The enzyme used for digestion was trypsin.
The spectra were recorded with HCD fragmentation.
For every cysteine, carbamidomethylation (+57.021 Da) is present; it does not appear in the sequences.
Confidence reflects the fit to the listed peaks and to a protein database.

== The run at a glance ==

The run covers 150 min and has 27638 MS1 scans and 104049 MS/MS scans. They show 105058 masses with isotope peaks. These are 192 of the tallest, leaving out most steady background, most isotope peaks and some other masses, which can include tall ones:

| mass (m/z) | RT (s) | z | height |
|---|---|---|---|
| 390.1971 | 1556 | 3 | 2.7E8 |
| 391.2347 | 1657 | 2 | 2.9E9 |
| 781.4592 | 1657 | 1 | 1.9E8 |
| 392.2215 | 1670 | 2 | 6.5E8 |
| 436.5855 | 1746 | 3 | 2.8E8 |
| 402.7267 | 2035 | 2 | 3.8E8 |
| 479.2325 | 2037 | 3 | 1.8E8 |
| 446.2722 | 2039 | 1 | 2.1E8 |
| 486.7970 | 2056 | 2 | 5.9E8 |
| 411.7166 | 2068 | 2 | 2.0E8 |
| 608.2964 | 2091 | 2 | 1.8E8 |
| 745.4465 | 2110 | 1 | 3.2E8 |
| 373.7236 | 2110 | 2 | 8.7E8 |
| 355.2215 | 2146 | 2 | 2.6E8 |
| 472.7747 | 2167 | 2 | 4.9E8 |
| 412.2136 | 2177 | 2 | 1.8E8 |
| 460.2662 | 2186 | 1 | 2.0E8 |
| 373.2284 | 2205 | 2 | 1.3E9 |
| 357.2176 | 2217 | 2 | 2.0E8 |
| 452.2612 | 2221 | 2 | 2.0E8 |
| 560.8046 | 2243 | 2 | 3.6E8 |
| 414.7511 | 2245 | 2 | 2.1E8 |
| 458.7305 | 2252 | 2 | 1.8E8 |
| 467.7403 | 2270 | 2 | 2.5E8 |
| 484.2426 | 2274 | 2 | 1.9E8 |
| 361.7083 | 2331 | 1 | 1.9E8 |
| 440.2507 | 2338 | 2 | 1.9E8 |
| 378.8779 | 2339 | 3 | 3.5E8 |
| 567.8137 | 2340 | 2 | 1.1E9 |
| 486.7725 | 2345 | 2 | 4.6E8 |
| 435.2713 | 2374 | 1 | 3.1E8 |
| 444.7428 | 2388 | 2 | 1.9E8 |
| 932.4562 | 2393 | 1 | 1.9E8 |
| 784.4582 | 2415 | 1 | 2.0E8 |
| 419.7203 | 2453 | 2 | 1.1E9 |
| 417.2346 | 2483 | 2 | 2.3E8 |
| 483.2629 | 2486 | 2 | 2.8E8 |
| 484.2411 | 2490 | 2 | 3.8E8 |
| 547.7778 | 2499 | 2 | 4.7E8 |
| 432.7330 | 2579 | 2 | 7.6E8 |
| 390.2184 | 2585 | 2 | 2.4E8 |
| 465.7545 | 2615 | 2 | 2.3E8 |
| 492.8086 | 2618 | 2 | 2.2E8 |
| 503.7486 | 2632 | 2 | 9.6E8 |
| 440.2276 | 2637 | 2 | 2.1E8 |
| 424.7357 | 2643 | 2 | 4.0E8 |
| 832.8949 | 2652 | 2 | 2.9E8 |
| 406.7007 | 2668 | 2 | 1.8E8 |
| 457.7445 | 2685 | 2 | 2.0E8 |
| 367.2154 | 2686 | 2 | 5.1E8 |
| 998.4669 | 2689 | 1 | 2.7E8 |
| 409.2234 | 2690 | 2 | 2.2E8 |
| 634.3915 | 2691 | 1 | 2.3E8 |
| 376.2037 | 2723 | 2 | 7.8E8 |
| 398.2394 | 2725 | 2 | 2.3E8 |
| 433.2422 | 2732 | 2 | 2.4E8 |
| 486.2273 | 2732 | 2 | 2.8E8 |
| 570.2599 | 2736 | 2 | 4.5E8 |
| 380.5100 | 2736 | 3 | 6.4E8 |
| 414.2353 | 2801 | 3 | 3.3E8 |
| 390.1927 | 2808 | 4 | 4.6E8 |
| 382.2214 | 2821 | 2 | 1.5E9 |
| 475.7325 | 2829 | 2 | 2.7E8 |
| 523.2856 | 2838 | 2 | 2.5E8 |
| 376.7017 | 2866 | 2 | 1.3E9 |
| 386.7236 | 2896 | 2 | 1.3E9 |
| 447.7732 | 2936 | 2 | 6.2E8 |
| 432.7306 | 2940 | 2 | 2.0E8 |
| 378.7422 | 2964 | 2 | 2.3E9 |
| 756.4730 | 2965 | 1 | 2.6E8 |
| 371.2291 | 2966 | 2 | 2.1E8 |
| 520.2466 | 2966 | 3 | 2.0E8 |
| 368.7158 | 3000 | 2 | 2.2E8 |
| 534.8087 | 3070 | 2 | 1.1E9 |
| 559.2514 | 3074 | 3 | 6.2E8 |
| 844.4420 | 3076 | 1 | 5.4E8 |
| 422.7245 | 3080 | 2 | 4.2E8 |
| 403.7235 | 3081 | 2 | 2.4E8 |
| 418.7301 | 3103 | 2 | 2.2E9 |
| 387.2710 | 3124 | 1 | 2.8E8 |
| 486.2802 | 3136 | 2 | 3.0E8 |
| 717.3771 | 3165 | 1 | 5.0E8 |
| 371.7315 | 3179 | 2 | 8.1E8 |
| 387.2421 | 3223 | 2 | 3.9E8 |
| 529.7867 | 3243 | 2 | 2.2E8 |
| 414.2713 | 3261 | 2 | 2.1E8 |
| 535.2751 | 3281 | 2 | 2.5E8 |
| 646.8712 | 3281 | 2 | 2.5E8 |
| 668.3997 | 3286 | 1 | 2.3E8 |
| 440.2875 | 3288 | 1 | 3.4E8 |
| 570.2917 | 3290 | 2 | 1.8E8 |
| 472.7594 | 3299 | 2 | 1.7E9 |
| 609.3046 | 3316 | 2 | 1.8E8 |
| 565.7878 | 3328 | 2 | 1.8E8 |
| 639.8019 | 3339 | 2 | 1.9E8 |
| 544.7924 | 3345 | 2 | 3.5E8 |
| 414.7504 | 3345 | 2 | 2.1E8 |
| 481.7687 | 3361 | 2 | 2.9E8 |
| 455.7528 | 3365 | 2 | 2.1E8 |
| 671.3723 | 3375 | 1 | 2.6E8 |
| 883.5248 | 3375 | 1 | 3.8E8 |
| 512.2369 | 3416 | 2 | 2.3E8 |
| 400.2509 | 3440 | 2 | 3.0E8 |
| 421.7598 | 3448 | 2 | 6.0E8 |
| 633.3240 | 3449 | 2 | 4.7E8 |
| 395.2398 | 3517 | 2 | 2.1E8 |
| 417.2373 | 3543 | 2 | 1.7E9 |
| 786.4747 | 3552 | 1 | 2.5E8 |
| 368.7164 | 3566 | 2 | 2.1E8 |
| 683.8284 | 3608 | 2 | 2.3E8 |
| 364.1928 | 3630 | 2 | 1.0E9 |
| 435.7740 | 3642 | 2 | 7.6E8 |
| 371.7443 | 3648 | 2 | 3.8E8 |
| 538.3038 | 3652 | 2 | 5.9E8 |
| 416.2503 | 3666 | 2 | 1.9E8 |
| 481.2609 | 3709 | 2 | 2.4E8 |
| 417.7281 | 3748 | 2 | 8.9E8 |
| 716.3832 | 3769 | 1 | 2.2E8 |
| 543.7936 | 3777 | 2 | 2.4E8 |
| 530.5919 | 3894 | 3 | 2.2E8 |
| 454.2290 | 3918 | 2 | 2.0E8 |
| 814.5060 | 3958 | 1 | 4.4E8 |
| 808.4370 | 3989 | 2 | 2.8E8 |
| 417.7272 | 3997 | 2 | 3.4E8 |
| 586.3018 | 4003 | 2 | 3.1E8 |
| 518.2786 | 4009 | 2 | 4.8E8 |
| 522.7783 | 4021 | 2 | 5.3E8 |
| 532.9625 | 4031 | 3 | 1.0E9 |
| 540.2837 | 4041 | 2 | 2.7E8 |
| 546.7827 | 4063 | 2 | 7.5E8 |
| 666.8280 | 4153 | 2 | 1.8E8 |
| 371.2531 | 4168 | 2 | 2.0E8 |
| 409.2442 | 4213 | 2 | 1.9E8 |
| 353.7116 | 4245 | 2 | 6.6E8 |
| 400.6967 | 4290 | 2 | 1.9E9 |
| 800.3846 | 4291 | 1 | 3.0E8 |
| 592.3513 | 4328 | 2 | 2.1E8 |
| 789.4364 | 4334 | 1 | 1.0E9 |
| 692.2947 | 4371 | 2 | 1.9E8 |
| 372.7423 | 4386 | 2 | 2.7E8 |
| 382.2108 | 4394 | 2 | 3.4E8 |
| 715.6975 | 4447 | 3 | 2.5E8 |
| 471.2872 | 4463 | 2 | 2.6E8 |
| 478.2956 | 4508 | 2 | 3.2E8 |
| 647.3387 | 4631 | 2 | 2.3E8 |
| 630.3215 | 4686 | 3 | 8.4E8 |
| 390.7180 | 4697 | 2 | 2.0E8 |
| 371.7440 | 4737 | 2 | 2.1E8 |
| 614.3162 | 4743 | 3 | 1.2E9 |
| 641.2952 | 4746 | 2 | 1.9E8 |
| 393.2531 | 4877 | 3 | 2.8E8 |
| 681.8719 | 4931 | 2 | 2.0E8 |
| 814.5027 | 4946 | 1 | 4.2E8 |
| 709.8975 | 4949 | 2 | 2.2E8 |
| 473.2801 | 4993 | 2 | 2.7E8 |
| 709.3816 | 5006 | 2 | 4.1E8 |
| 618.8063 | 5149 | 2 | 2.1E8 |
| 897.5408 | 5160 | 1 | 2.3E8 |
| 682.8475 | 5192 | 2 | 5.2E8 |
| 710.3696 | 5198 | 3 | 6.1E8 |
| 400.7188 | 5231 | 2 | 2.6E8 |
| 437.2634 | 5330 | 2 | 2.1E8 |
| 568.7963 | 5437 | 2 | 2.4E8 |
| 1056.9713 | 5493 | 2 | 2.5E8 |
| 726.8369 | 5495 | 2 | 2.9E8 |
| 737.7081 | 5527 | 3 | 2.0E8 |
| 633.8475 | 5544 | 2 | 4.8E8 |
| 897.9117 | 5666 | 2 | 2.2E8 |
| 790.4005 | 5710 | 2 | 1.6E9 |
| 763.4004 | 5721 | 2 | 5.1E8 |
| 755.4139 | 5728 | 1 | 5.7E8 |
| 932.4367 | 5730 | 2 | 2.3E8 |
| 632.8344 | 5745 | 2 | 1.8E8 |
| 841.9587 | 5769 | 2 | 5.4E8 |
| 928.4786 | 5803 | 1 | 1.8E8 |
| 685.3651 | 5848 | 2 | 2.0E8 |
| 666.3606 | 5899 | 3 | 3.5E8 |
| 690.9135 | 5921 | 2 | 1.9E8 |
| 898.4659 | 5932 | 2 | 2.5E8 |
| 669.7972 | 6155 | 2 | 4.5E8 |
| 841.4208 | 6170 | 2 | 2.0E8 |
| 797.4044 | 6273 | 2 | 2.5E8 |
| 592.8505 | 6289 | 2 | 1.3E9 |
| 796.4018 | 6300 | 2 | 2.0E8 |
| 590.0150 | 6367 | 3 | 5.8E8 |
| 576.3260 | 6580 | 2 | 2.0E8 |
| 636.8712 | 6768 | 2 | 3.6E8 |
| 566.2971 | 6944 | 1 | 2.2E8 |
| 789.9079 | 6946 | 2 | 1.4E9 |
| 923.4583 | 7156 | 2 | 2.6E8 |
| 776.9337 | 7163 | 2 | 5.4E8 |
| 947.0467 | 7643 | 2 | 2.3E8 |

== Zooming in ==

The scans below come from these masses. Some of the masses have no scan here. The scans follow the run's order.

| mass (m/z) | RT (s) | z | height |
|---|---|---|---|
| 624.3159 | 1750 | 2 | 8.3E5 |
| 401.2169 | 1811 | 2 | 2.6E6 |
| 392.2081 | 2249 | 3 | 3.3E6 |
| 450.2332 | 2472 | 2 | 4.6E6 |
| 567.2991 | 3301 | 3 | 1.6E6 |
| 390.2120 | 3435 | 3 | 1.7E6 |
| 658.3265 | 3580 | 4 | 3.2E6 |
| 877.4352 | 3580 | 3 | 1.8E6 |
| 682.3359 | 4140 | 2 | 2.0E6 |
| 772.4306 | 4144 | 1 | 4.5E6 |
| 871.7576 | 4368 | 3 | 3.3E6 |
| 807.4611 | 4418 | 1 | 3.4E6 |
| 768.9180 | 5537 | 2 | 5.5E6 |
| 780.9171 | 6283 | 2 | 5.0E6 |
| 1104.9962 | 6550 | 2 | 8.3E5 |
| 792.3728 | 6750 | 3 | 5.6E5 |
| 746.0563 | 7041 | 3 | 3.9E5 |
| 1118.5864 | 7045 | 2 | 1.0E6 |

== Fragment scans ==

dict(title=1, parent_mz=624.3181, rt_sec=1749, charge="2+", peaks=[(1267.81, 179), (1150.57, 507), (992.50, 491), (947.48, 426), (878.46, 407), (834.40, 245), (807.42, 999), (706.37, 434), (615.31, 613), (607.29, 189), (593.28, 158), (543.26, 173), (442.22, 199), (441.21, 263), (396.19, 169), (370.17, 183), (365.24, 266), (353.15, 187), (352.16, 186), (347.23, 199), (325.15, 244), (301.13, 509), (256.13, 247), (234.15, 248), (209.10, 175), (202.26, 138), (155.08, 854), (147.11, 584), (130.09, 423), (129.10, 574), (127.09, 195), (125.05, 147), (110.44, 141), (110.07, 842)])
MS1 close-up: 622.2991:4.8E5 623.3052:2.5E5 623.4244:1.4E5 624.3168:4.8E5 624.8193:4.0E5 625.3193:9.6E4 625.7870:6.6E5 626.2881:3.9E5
Sequence: PGTNATGNSTSIK (99%)
Peak labels: a2+ at 127.09, y1-H2O+ at 129.10, y1-NH3+ at 130.09, y1+ at 147.11, b2+ at 155.08, b3+ at 256.13, y3+ at 347.23, b4-H2O+ at 352.16, b4-NH3+ at 353.15, b4+ at 370.17, b5+ at 441.21, precursor-H2O++ at 615.31, y7+ at 706.37, y8+ at 807.42, y9+ at 878.46, y10+ at 992.50, y12+ at 1150.57

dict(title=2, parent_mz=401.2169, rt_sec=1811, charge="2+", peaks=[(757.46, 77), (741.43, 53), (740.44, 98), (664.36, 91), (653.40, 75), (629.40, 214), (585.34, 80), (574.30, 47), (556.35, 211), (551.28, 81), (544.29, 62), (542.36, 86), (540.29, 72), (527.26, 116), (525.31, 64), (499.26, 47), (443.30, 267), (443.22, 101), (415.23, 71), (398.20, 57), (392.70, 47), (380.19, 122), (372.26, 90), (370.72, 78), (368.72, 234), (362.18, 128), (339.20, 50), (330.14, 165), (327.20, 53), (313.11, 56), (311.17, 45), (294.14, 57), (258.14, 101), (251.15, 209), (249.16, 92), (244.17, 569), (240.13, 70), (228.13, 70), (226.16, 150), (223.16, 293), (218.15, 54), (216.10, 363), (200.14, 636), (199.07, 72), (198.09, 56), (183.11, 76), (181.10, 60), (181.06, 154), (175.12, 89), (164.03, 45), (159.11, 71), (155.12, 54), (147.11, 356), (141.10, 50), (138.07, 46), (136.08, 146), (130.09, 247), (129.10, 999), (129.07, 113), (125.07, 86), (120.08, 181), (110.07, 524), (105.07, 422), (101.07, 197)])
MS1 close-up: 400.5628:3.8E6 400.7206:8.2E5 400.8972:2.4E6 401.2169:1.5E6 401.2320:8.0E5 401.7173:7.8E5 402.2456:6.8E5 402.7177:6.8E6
Sequence: unidentified

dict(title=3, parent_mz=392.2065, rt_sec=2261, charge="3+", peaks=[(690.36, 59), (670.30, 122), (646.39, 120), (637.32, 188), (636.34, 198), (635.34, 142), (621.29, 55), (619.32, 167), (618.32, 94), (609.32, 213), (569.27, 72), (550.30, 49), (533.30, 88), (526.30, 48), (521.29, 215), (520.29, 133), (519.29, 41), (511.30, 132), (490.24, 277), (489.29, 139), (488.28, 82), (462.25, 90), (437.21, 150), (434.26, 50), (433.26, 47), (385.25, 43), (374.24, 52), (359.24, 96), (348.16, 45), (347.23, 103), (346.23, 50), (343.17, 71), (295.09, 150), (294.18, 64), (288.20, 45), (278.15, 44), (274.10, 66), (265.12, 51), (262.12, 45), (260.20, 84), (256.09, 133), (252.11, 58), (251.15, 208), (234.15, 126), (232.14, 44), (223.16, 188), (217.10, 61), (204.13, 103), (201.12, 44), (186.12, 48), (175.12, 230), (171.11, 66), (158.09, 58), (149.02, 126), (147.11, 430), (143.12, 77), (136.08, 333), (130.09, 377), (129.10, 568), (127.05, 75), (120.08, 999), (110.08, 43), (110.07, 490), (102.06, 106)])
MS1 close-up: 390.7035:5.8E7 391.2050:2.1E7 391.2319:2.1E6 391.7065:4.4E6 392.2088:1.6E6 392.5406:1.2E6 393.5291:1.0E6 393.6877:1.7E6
Sequence: no peptide assigned

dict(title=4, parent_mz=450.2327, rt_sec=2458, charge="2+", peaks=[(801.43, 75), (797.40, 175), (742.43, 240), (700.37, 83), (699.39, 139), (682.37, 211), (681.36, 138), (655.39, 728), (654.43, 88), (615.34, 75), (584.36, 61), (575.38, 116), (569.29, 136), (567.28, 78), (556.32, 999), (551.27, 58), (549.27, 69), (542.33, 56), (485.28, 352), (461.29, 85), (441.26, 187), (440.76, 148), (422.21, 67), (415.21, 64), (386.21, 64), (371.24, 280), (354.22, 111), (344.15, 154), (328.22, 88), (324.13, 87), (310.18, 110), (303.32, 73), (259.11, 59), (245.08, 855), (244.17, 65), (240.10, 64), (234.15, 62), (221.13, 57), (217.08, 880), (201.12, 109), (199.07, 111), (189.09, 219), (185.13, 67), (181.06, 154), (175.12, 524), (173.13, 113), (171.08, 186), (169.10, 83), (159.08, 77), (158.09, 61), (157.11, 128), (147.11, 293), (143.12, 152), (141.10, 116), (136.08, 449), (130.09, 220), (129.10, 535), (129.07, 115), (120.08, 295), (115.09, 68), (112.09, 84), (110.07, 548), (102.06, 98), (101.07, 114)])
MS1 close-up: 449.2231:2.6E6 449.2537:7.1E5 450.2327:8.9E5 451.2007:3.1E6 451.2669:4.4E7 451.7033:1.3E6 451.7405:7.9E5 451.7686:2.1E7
Sequence: DEVANPVR (98%)
Peak labels: imm(E) at 102.06, imm(R-NH3) at 112.09, y1-H2O+ at 157.11, y1-NH3+ at 158.09, y1+ at 175.12, a2+ at 217.08, b2+ at 245.08, b3+ at 344.15, y3-NH3+ at 354.22, y3+ at 371.24, y4+ at 485.28, y5+ at 556.32, y6+ at 655.39

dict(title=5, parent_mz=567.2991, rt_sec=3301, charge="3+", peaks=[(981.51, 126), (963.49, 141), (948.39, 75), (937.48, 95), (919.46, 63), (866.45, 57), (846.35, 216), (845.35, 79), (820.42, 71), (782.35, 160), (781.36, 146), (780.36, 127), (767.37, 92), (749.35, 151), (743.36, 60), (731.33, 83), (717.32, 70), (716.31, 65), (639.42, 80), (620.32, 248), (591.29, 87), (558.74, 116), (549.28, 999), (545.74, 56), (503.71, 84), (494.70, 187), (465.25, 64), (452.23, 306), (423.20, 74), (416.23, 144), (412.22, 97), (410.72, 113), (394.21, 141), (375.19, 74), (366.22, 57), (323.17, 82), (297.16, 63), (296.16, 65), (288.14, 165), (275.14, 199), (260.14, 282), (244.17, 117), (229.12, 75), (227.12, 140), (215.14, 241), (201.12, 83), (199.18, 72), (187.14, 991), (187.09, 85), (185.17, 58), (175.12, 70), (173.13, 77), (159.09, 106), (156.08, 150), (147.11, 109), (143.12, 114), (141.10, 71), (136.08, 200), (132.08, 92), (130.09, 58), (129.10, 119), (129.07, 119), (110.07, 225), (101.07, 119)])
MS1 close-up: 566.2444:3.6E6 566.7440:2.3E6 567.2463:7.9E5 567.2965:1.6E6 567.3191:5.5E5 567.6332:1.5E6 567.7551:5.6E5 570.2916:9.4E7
Sequence: TLPSHTSVGTVAPPQAH (99%)
Peak labels: imm(Q) at 101.07, imm(H) at 110.07, y1+ at 156.08, internal TV-CO at 173.13, a2+ at 187.14, internal TV at 201.12, b2+ at 215.14, y2+ at 227.12, y5++ at 275.14, internal PQA at 297.16, internal PPQ at 323.17, internal APPQ at 394.21, y8++ at 410.72, b8++ at 412.22, internal PSHT at 423.20, y4+ at 452.23, y5+ at 549.28, y6+ at 620.32, b10-H2O+ at 963.49, b10+ at 981.51

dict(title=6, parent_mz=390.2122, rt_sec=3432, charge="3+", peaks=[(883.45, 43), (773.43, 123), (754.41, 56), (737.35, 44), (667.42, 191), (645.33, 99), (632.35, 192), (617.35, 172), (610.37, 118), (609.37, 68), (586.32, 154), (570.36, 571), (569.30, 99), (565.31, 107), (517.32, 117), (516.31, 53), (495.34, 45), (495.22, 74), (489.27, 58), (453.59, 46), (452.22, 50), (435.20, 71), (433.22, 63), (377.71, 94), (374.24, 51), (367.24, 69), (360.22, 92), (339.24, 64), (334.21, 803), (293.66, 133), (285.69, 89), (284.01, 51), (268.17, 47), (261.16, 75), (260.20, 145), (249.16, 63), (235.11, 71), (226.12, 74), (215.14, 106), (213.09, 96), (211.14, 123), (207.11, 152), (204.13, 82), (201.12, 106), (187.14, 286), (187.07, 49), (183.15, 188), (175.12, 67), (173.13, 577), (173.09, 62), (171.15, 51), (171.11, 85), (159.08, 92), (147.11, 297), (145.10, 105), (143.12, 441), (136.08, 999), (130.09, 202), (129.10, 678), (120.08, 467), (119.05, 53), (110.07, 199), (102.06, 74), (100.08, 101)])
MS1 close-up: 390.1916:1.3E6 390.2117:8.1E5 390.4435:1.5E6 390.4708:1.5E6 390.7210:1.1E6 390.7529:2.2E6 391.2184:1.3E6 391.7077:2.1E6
Sequence: ATLEHDLEIK (90%)
Peak labels: imm(E) at 102.06, imm(H) at 110.07, y1-H2O+ at 129.10, y1-NH3+ at 130.09, a2+ at 145.10, y1+ at 147.11, b2+ at 173.09, y2+ at 260.20, b3-H2O+ at 268.17, y6++ at 377.71, y7-H2O++ at 433.22, y5+ at 617.35, y6+ at 754.41, y7+ at 883.45

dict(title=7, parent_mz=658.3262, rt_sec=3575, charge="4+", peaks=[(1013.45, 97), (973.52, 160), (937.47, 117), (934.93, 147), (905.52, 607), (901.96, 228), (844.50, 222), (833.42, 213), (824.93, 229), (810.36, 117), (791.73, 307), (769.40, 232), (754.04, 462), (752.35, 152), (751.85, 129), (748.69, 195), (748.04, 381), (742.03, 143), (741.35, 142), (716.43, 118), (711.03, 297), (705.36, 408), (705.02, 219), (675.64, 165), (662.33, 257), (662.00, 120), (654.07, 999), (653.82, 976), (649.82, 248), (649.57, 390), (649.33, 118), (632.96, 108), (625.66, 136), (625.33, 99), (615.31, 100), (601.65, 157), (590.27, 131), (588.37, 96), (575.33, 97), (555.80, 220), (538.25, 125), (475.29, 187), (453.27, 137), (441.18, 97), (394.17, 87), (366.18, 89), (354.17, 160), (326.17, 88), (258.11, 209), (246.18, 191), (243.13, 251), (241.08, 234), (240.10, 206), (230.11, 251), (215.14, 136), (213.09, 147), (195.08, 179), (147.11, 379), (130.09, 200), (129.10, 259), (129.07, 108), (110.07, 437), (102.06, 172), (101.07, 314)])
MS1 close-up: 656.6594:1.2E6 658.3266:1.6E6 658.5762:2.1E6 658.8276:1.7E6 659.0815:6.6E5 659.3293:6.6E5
Sequence: QELEEQAHQAQLDHEQQITQVK (99%)
Peak labels: a1+ at 101.07, imm(E) at 102.06, imm(H) at 110.07, y1-H2O+ at 129.10, y1-NH3+ at 130.09, y1+ at 147.11, internal IT at 215.14, a2+ at 230.11, b2-H2O+ at 240.10, b2-NH3+ at 241.08, internal EL at 243.13, y2+ at 246.18, b2+ at 258.11, b3-NH3+ at 354.17, internal LDH at 366.18, y4+ at 475.29, b9-H2O++ at 538.25, y9++ at 555.80, y5+ at 588.37, y15+++ at 601.65, y16+++ at 625.33, y16+++ iso1 at 625.66, precursor-H2O++++ at 653.82, precursor-NH3++++ at 654.07, y18+++ at 711.03, y6+ at 716.43, b13-H2O++ at 751.85, b13-NH3++ at 752.35, y19+++ at 754.04, y13++ at 769.40, y20+++ at 791.73, b7-H2O+ at 810.36, y14-NH3++ at 824.93, y14++ at 833.42, y7+ at 844.50, y15++ at 901.96, y16++ at 937.47, y8+ at 973.52, b17-NH3++ at 1013.45

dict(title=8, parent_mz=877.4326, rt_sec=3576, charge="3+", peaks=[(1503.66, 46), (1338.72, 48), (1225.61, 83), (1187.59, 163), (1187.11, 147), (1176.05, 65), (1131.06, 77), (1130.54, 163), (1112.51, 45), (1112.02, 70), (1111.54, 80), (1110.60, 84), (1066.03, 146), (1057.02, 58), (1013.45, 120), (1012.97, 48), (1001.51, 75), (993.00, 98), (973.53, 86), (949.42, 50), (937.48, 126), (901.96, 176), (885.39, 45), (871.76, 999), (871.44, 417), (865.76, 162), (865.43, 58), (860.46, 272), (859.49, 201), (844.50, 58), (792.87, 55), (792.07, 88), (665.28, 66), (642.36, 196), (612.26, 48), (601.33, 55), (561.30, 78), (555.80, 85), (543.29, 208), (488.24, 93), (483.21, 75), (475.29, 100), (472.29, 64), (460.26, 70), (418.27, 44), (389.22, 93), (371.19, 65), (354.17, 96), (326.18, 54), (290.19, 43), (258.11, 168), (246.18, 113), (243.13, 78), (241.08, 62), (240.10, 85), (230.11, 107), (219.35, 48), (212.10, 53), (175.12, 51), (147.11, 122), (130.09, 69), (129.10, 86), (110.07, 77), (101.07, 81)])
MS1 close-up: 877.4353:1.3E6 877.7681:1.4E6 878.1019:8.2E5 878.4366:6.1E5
Same neutral mass as scan 7, at another charge and at about the same time. Recurring here: that scan's y1+, y2+, y4+, y7+, y8+, y9++, y15++ and y16++.
Sequence: QELEEQAHQAQLDHEQQITQVK (99%)
Peak labels: a1+ at 101.07, imm(H) at 110.07, y1-H2O+ at 129.10, y1-NH3+ at 130.09, y1+ at 147.11, a2+ at 230.11, b2-H2O+ at 240.10, b2-NH3+ at 241.08, internal EL at 243.13, y2+ at 246.18, b2+ at 258.11, b3-NH3+ at 354.17, b3+ at 371.19, y4+ at 475.29, b8++ at 483.21, y9++ at 555.80, y7+ at 844.50, precursor-H2O+++ at 871.44, precursor-NH3+++ at 871.76, b15-NH3++ at 885.39, y15++ at 901.96, y16++ at 937.48, b16-NH3++ at 949.42, y8+ at 973.53, y17-NH3++ at 993.00, y17++ at 1001.51, b17-H2O++ at 1012.97, b17-NH3++ at 1013.45, y18-H2O++ at 1057.02, y18++ at 1066.03, y9+ at 1110.60, y19++ at 1130.54, y20++ at 1187.11, y10+ at 1225.61, y11+ at 1338.72, b13-NH3+ at 1503.66

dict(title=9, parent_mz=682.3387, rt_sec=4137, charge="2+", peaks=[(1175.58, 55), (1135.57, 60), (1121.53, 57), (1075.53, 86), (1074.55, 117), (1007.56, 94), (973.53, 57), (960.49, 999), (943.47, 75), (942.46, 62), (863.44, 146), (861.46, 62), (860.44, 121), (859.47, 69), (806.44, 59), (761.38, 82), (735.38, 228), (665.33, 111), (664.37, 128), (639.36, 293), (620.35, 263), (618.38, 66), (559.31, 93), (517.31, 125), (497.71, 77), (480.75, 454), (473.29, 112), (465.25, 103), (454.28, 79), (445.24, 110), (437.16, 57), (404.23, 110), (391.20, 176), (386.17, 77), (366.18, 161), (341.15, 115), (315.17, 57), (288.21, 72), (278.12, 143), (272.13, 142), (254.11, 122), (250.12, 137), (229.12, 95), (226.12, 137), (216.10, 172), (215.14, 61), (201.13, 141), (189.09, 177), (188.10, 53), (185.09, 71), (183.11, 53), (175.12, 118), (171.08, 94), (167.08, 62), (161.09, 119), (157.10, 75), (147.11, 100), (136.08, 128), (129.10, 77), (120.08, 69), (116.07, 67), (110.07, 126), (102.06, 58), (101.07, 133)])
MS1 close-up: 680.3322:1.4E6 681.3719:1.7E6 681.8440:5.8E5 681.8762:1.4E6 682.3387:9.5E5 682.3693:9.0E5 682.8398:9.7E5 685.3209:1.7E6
Sequence: STTNPQDFANLR (90%)
Peak labels: imm(Q) at 101.07, imm(F) at 120.08, a2+ at 161.09, b2-H2O+ at 171.08, y1+ at 175.12, internal TN-CO at 188.10, b2+ at 189.09, internal TN at 216.10, internal PQ at 226.12, b3-H2O+ at 272.13, y2+ at 288.21, internal PQD at 341.15, b4-H2O+ at 386.17, y4+ at 473.29, y8++ at 480.75, y5+ at 620.35, y6+ at 735.38, y7+ at 863.44, y8-NH3+ at 943.47, y8+ at 960.49, y9+ at 1074.55, y10+ at 1175.58

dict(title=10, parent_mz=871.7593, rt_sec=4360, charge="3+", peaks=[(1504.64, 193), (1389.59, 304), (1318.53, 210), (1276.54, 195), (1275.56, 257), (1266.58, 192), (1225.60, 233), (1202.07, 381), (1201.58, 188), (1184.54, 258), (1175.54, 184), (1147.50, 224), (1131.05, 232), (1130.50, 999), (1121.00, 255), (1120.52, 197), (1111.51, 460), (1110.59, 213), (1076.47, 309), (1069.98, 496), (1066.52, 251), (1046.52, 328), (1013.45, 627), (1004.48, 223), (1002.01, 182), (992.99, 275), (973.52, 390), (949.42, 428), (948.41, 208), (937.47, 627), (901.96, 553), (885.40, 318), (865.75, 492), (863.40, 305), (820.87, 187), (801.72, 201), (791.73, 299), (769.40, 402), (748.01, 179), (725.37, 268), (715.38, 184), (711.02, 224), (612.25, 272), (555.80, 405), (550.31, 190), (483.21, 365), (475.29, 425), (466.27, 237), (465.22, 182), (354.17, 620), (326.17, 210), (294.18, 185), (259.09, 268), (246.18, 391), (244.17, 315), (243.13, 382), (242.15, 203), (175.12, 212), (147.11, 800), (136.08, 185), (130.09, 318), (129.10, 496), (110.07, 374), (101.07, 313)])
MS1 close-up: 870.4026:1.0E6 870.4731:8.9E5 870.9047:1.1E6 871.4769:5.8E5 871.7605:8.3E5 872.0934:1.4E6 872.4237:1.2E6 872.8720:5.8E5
Against scan 7, the neutral mass is about 17.02 Da lighter. Shared peaks include scan 7's y2+, y4+, y8+, y9++, y13++, y15++, y16++ and y20+++.
Sequence: [-17.0265]-QELEEQAHQAQLDHEQQITQVK (99%)
Peak labels: imm(Q) at 101.07, imm(H) at 110.07, y1-H2O+ at 129.10, y1-NH3+ at 130.09, y1+ at 147.11, internal QL at 242.15, internal EL at 243.13, y2+ at 246.18, internal EE at 259.09, a3+ at 326.17, b3+ at 354.17, internal QAHQ at 465.22, y4+ at 475.29, b4+ at 483.21, y9++ at 555.80, b5+ at 612.25, y12-NH3++ at 725.37, y13++ at 769.40, y20+++ at 791.73, b14++ at 820.87, precursor-H2O+++ at 865.75, b15++ at 885.40, y15++ at 901.96, y16++ at 937.47, b8+ at 948.41, b16++ at 949.42, y8+ at 973.52, y17-NH3++ at 992.99, b17++ at 1013.45, b18++ at 1069.98, b9+ at 1076.47, y9+ at 1110.59, b19-H2O++ at 1111.51, b19++ at 1120.52, b10+ at 1147.50, b20-H2O++ at 1175.54, b20++ at 1184.54, y10+ at 1225.60, b11+ at 1275.56

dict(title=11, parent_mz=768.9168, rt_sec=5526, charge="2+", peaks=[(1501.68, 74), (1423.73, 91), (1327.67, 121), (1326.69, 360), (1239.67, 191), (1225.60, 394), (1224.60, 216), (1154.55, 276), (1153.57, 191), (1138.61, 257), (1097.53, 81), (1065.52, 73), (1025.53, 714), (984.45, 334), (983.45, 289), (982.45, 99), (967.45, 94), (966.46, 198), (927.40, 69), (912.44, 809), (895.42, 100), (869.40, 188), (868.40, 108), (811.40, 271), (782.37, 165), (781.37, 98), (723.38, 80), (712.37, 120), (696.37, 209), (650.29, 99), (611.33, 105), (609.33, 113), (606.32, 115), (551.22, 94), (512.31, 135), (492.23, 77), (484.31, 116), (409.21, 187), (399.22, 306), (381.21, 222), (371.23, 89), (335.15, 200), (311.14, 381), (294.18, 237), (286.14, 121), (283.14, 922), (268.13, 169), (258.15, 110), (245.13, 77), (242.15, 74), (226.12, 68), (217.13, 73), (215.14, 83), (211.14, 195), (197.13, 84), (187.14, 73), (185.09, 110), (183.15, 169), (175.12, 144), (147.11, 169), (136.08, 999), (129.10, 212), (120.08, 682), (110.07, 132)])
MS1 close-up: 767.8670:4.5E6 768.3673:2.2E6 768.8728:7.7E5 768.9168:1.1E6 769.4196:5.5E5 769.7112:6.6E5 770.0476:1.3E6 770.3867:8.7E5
Sequence: IPSTLITDSSIAYR (99%)
Peak labels: imm(Y) at 136.08, y1+ at 175.12, a2+ at 183.15, internal PS at 185.09, internal TL-CO at 187.14, internal TL-H2O at 197.13, b2+ at 211.14, internal TL at 215.14, internal PST-H2O at 268.13, internal PST at 286.14, a4+ at 371.23, b4-H2O+ at 381.21, b4+ at 399.22, a5+ at 484.31, b5+ at 512.31, y5+ at 609.33, y11-H2O++ at 611.33, y6+ at 696.37, y13++ at 712.37, y7+ at 811.40, y8-NH3+ at 895.42, y8+ at 912.44, y9+ at 1025.53, y10+ at 1138.61, y11+ at 1239.67, y12+ at 1326.69, y13+ at 1423.73

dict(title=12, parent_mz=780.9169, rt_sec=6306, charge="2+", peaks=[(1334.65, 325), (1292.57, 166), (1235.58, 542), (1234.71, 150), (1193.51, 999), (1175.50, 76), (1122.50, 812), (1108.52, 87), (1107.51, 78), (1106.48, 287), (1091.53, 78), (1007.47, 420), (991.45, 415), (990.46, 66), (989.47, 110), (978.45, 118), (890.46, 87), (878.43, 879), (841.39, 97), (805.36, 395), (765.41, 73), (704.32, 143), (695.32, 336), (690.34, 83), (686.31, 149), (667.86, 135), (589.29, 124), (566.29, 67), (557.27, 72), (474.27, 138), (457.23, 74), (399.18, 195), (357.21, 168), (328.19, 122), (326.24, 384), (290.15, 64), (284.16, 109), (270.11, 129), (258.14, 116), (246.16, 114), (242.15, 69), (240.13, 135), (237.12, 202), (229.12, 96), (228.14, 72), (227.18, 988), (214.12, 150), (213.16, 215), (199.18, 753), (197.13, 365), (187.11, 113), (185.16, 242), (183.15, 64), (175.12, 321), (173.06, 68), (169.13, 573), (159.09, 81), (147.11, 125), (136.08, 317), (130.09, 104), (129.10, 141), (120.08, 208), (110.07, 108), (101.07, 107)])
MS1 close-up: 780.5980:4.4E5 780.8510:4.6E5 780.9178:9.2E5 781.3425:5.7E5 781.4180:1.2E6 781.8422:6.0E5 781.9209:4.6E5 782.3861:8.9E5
Sequence: LIVLDEPTNYLDR (70%); alternatively LLVLDEPTNYLDR (30%)
These differ only by I and L, which have the same mass.
Peak labels, assuming the first: imm(Y) at 136.08, y1+ at 175.12, internal IV-CO at 185.16, a2+ at 199.18, internal IV at 213.16, b2+ at 227.18, internal LD at 229.12, y2+ at 290.15, b3+ at 326.24, internal VLD at 328.19, y4+ at 566.29, internal PTNYLD at 704.32, y7+ at 878.43, y8-H2O+ at 989.47, y8+ at 1007.47, y9+ at 1122.50, y10+ at 1235.58, y11+ at 1334.65

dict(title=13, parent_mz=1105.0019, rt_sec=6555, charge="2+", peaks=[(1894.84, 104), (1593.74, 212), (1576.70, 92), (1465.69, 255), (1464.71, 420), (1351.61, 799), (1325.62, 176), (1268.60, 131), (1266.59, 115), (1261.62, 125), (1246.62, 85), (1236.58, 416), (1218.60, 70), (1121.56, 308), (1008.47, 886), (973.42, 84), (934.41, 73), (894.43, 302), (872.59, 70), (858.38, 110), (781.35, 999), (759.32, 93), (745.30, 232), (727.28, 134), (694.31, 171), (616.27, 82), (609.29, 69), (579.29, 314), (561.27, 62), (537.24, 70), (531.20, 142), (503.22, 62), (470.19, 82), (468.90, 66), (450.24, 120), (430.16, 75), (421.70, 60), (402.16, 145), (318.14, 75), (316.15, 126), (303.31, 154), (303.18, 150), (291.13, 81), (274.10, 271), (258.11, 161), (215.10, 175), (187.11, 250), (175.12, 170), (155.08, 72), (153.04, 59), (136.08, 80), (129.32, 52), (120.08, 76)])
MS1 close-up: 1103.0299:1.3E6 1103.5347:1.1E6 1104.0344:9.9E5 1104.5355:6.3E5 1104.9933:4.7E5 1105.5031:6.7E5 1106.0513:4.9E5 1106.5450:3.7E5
Sequence: DVTGDQEIDDINISDEFQR (99%)
Peak labels: imm(F) at 120.08, y1+ at 175.12, a2+ at 187.11, b2+ at 215.10, internal QE at 258.11, internal TGD at 274.10, y2+ at 303.18, b3+ at 316.15, internal TGDQ at 402.16, internal GDQE at 430.16, y3+ at 450.24, b5-H2O+ at 470.19, y4+ at 579.29, y5+ at 694.31, b7-H2O+ at 727.28, b7+ at 745.30, y6+ at 781.35, b8+ at 858.38, y7+ at 894.43, b9+ at 973.42, y8+ at 1008.47, y9+ at 1121.56, y10+ at 1236.58, y11+ at 1351.61, y12+ at 1464.71, y13-NH3+ at 1576.70, y13+ at 1593.74

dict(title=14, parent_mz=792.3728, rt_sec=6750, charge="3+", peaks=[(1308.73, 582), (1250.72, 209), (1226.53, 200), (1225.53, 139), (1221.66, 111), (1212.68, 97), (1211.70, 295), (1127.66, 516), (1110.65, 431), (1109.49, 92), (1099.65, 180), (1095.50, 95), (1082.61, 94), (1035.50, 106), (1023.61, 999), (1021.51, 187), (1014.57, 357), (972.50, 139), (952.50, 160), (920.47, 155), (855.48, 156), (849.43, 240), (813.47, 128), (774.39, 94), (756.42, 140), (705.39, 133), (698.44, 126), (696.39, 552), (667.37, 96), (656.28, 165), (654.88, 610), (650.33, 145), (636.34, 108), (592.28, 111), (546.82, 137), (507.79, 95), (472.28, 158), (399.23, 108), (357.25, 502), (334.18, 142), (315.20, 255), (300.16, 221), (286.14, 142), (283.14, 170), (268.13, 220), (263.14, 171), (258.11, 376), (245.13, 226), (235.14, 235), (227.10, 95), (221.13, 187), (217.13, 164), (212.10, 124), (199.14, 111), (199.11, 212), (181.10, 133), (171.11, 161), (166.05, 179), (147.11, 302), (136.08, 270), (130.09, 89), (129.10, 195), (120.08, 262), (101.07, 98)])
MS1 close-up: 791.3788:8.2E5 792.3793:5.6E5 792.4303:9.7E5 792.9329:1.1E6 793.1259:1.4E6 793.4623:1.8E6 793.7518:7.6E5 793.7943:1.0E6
Sequence: YVALDFEQEMQTAAQSSSIEK (90%)
Peak labels: imm(Q) at 101.07, imm(F) at 120.08, y1-H2O+ at 129.10, y1-NH3+ at 130.09, imm(Y) at 136.08, y1+ at 147.11, a2+ at 235.14, b2-H2O+ at 245.13, b2+ at 263.14, b3+ at 334.18, y6+ at 650.33, y8+ at 849.43, y9+ at 920.47, y10+ at 1021.51, b9+ at 1095.50, b10+ at 1226.53

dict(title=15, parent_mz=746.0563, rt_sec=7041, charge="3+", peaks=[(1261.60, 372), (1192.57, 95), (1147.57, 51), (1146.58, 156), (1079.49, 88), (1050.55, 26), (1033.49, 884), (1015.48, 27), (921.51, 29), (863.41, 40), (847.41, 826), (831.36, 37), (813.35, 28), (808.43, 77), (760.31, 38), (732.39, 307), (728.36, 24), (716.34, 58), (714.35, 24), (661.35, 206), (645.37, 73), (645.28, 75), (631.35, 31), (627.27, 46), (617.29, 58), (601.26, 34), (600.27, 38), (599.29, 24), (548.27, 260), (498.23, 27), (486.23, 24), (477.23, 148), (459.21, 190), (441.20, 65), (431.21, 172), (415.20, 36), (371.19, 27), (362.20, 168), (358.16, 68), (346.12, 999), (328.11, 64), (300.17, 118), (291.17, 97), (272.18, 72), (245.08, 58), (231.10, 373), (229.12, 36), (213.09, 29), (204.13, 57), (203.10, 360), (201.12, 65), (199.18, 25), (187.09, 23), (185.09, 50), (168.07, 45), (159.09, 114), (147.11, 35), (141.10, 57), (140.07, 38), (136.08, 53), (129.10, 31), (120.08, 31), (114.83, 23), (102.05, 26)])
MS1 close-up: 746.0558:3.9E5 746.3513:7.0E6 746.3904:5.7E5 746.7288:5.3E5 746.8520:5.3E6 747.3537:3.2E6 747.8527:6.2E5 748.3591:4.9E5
Sequence: LLEFQPSGNVTELYGTAIGAR (55%); alternatively anything else (45%)
Peak labels: imm(E) at 102.05, imm(F) at 120.08, imm(Y) at 136.08, a2+ at 199.18, b5+ at 631.35, y7+ at 645.37, y8+ at 808.43, y9+ at 921.51, y10+ at 1050.55

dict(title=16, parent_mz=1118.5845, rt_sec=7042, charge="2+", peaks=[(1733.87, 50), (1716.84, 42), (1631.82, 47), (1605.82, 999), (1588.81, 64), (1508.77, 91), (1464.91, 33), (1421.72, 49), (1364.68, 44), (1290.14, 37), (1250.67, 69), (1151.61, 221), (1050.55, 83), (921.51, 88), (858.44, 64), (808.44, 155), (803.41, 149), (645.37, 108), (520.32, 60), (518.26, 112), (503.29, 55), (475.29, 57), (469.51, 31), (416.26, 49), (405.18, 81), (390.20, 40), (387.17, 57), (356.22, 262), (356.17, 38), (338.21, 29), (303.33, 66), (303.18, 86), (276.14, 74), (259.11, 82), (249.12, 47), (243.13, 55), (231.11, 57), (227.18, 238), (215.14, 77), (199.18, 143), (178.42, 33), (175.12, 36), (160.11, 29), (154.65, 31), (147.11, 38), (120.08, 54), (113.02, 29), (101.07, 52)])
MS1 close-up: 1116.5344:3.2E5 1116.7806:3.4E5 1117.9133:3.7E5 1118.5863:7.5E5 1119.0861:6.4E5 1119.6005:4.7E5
Sequence: LLEFQPSGNVTELYGTAIGAR (99%)
Peak labels: imm(Q) at 101.07, imm(F) at 120.08, y1+ at 175.12, a2+ at 199.18, internal LE-CO at 215.14, b2+ at 227.18, internal LE at 243.13, internal FQ at 276.14, y3+ at 303.18, b3-H2O+ at 338.21, b3+ at 356.22, internal EFQ-H2O at 387.17, internal LEF at 390.20, internal EFQ at 405.18, y4+ at 416.26, a4+ at 475.29, b4+ at 503.29, internal LEFQ at 518.26, y7+ at 645.37, y16++ at 803.41, y8+ at 808.44, y17-H2O++ at 858.44, y9+ at 921.51, y10+ at 1050.55, y11+ at 1151.61, y12+ at 1250.67, y14+ at 1421.72, y15+ at 1508.77, y16-NH3+ at 1588.81, y16+ at 1605.82, b15-NH3+ at 1631.82, y17-NH3+ at 1716.84, y17+ at 1733.87

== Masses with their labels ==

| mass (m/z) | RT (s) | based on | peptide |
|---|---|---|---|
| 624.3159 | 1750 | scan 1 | PGTNATGNSTSIK |
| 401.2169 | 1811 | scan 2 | unlabelled |
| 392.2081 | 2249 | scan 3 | unlabelled |
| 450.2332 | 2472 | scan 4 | DEVANPVR |
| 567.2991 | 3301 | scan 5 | TLPSHTSVGTVAPPQAH |
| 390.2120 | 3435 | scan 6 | ATLEHDLEIK |
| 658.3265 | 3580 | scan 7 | QELEEQAHQAQLDHEQQITQVK |
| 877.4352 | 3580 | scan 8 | QELEEQAHQAQLDHEQQITQVK |
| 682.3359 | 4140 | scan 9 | STTNPQDFANLR |
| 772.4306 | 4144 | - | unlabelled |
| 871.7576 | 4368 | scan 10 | [-17.0265]-QELEEQAHQAQLDHEQQITQVK |
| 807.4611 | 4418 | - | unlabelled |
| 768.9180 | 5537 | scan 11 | IPSTLITDSSIAYR |
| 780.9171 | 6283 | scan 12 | LIVLDEPTNYLDR (I or L uncertain) |
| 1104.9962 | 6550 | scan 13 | DVTGDQEIDDINISDEFQR |
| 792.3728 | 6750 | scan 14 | YVALDFEQEMQTAAQSSSIEK |
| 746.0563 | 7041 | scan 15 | LLEFQPSGNVTELYGTAIGAR (uncertain) |
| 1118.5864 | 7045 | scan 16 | LLEFQPSGNVTELYGTAIGAR |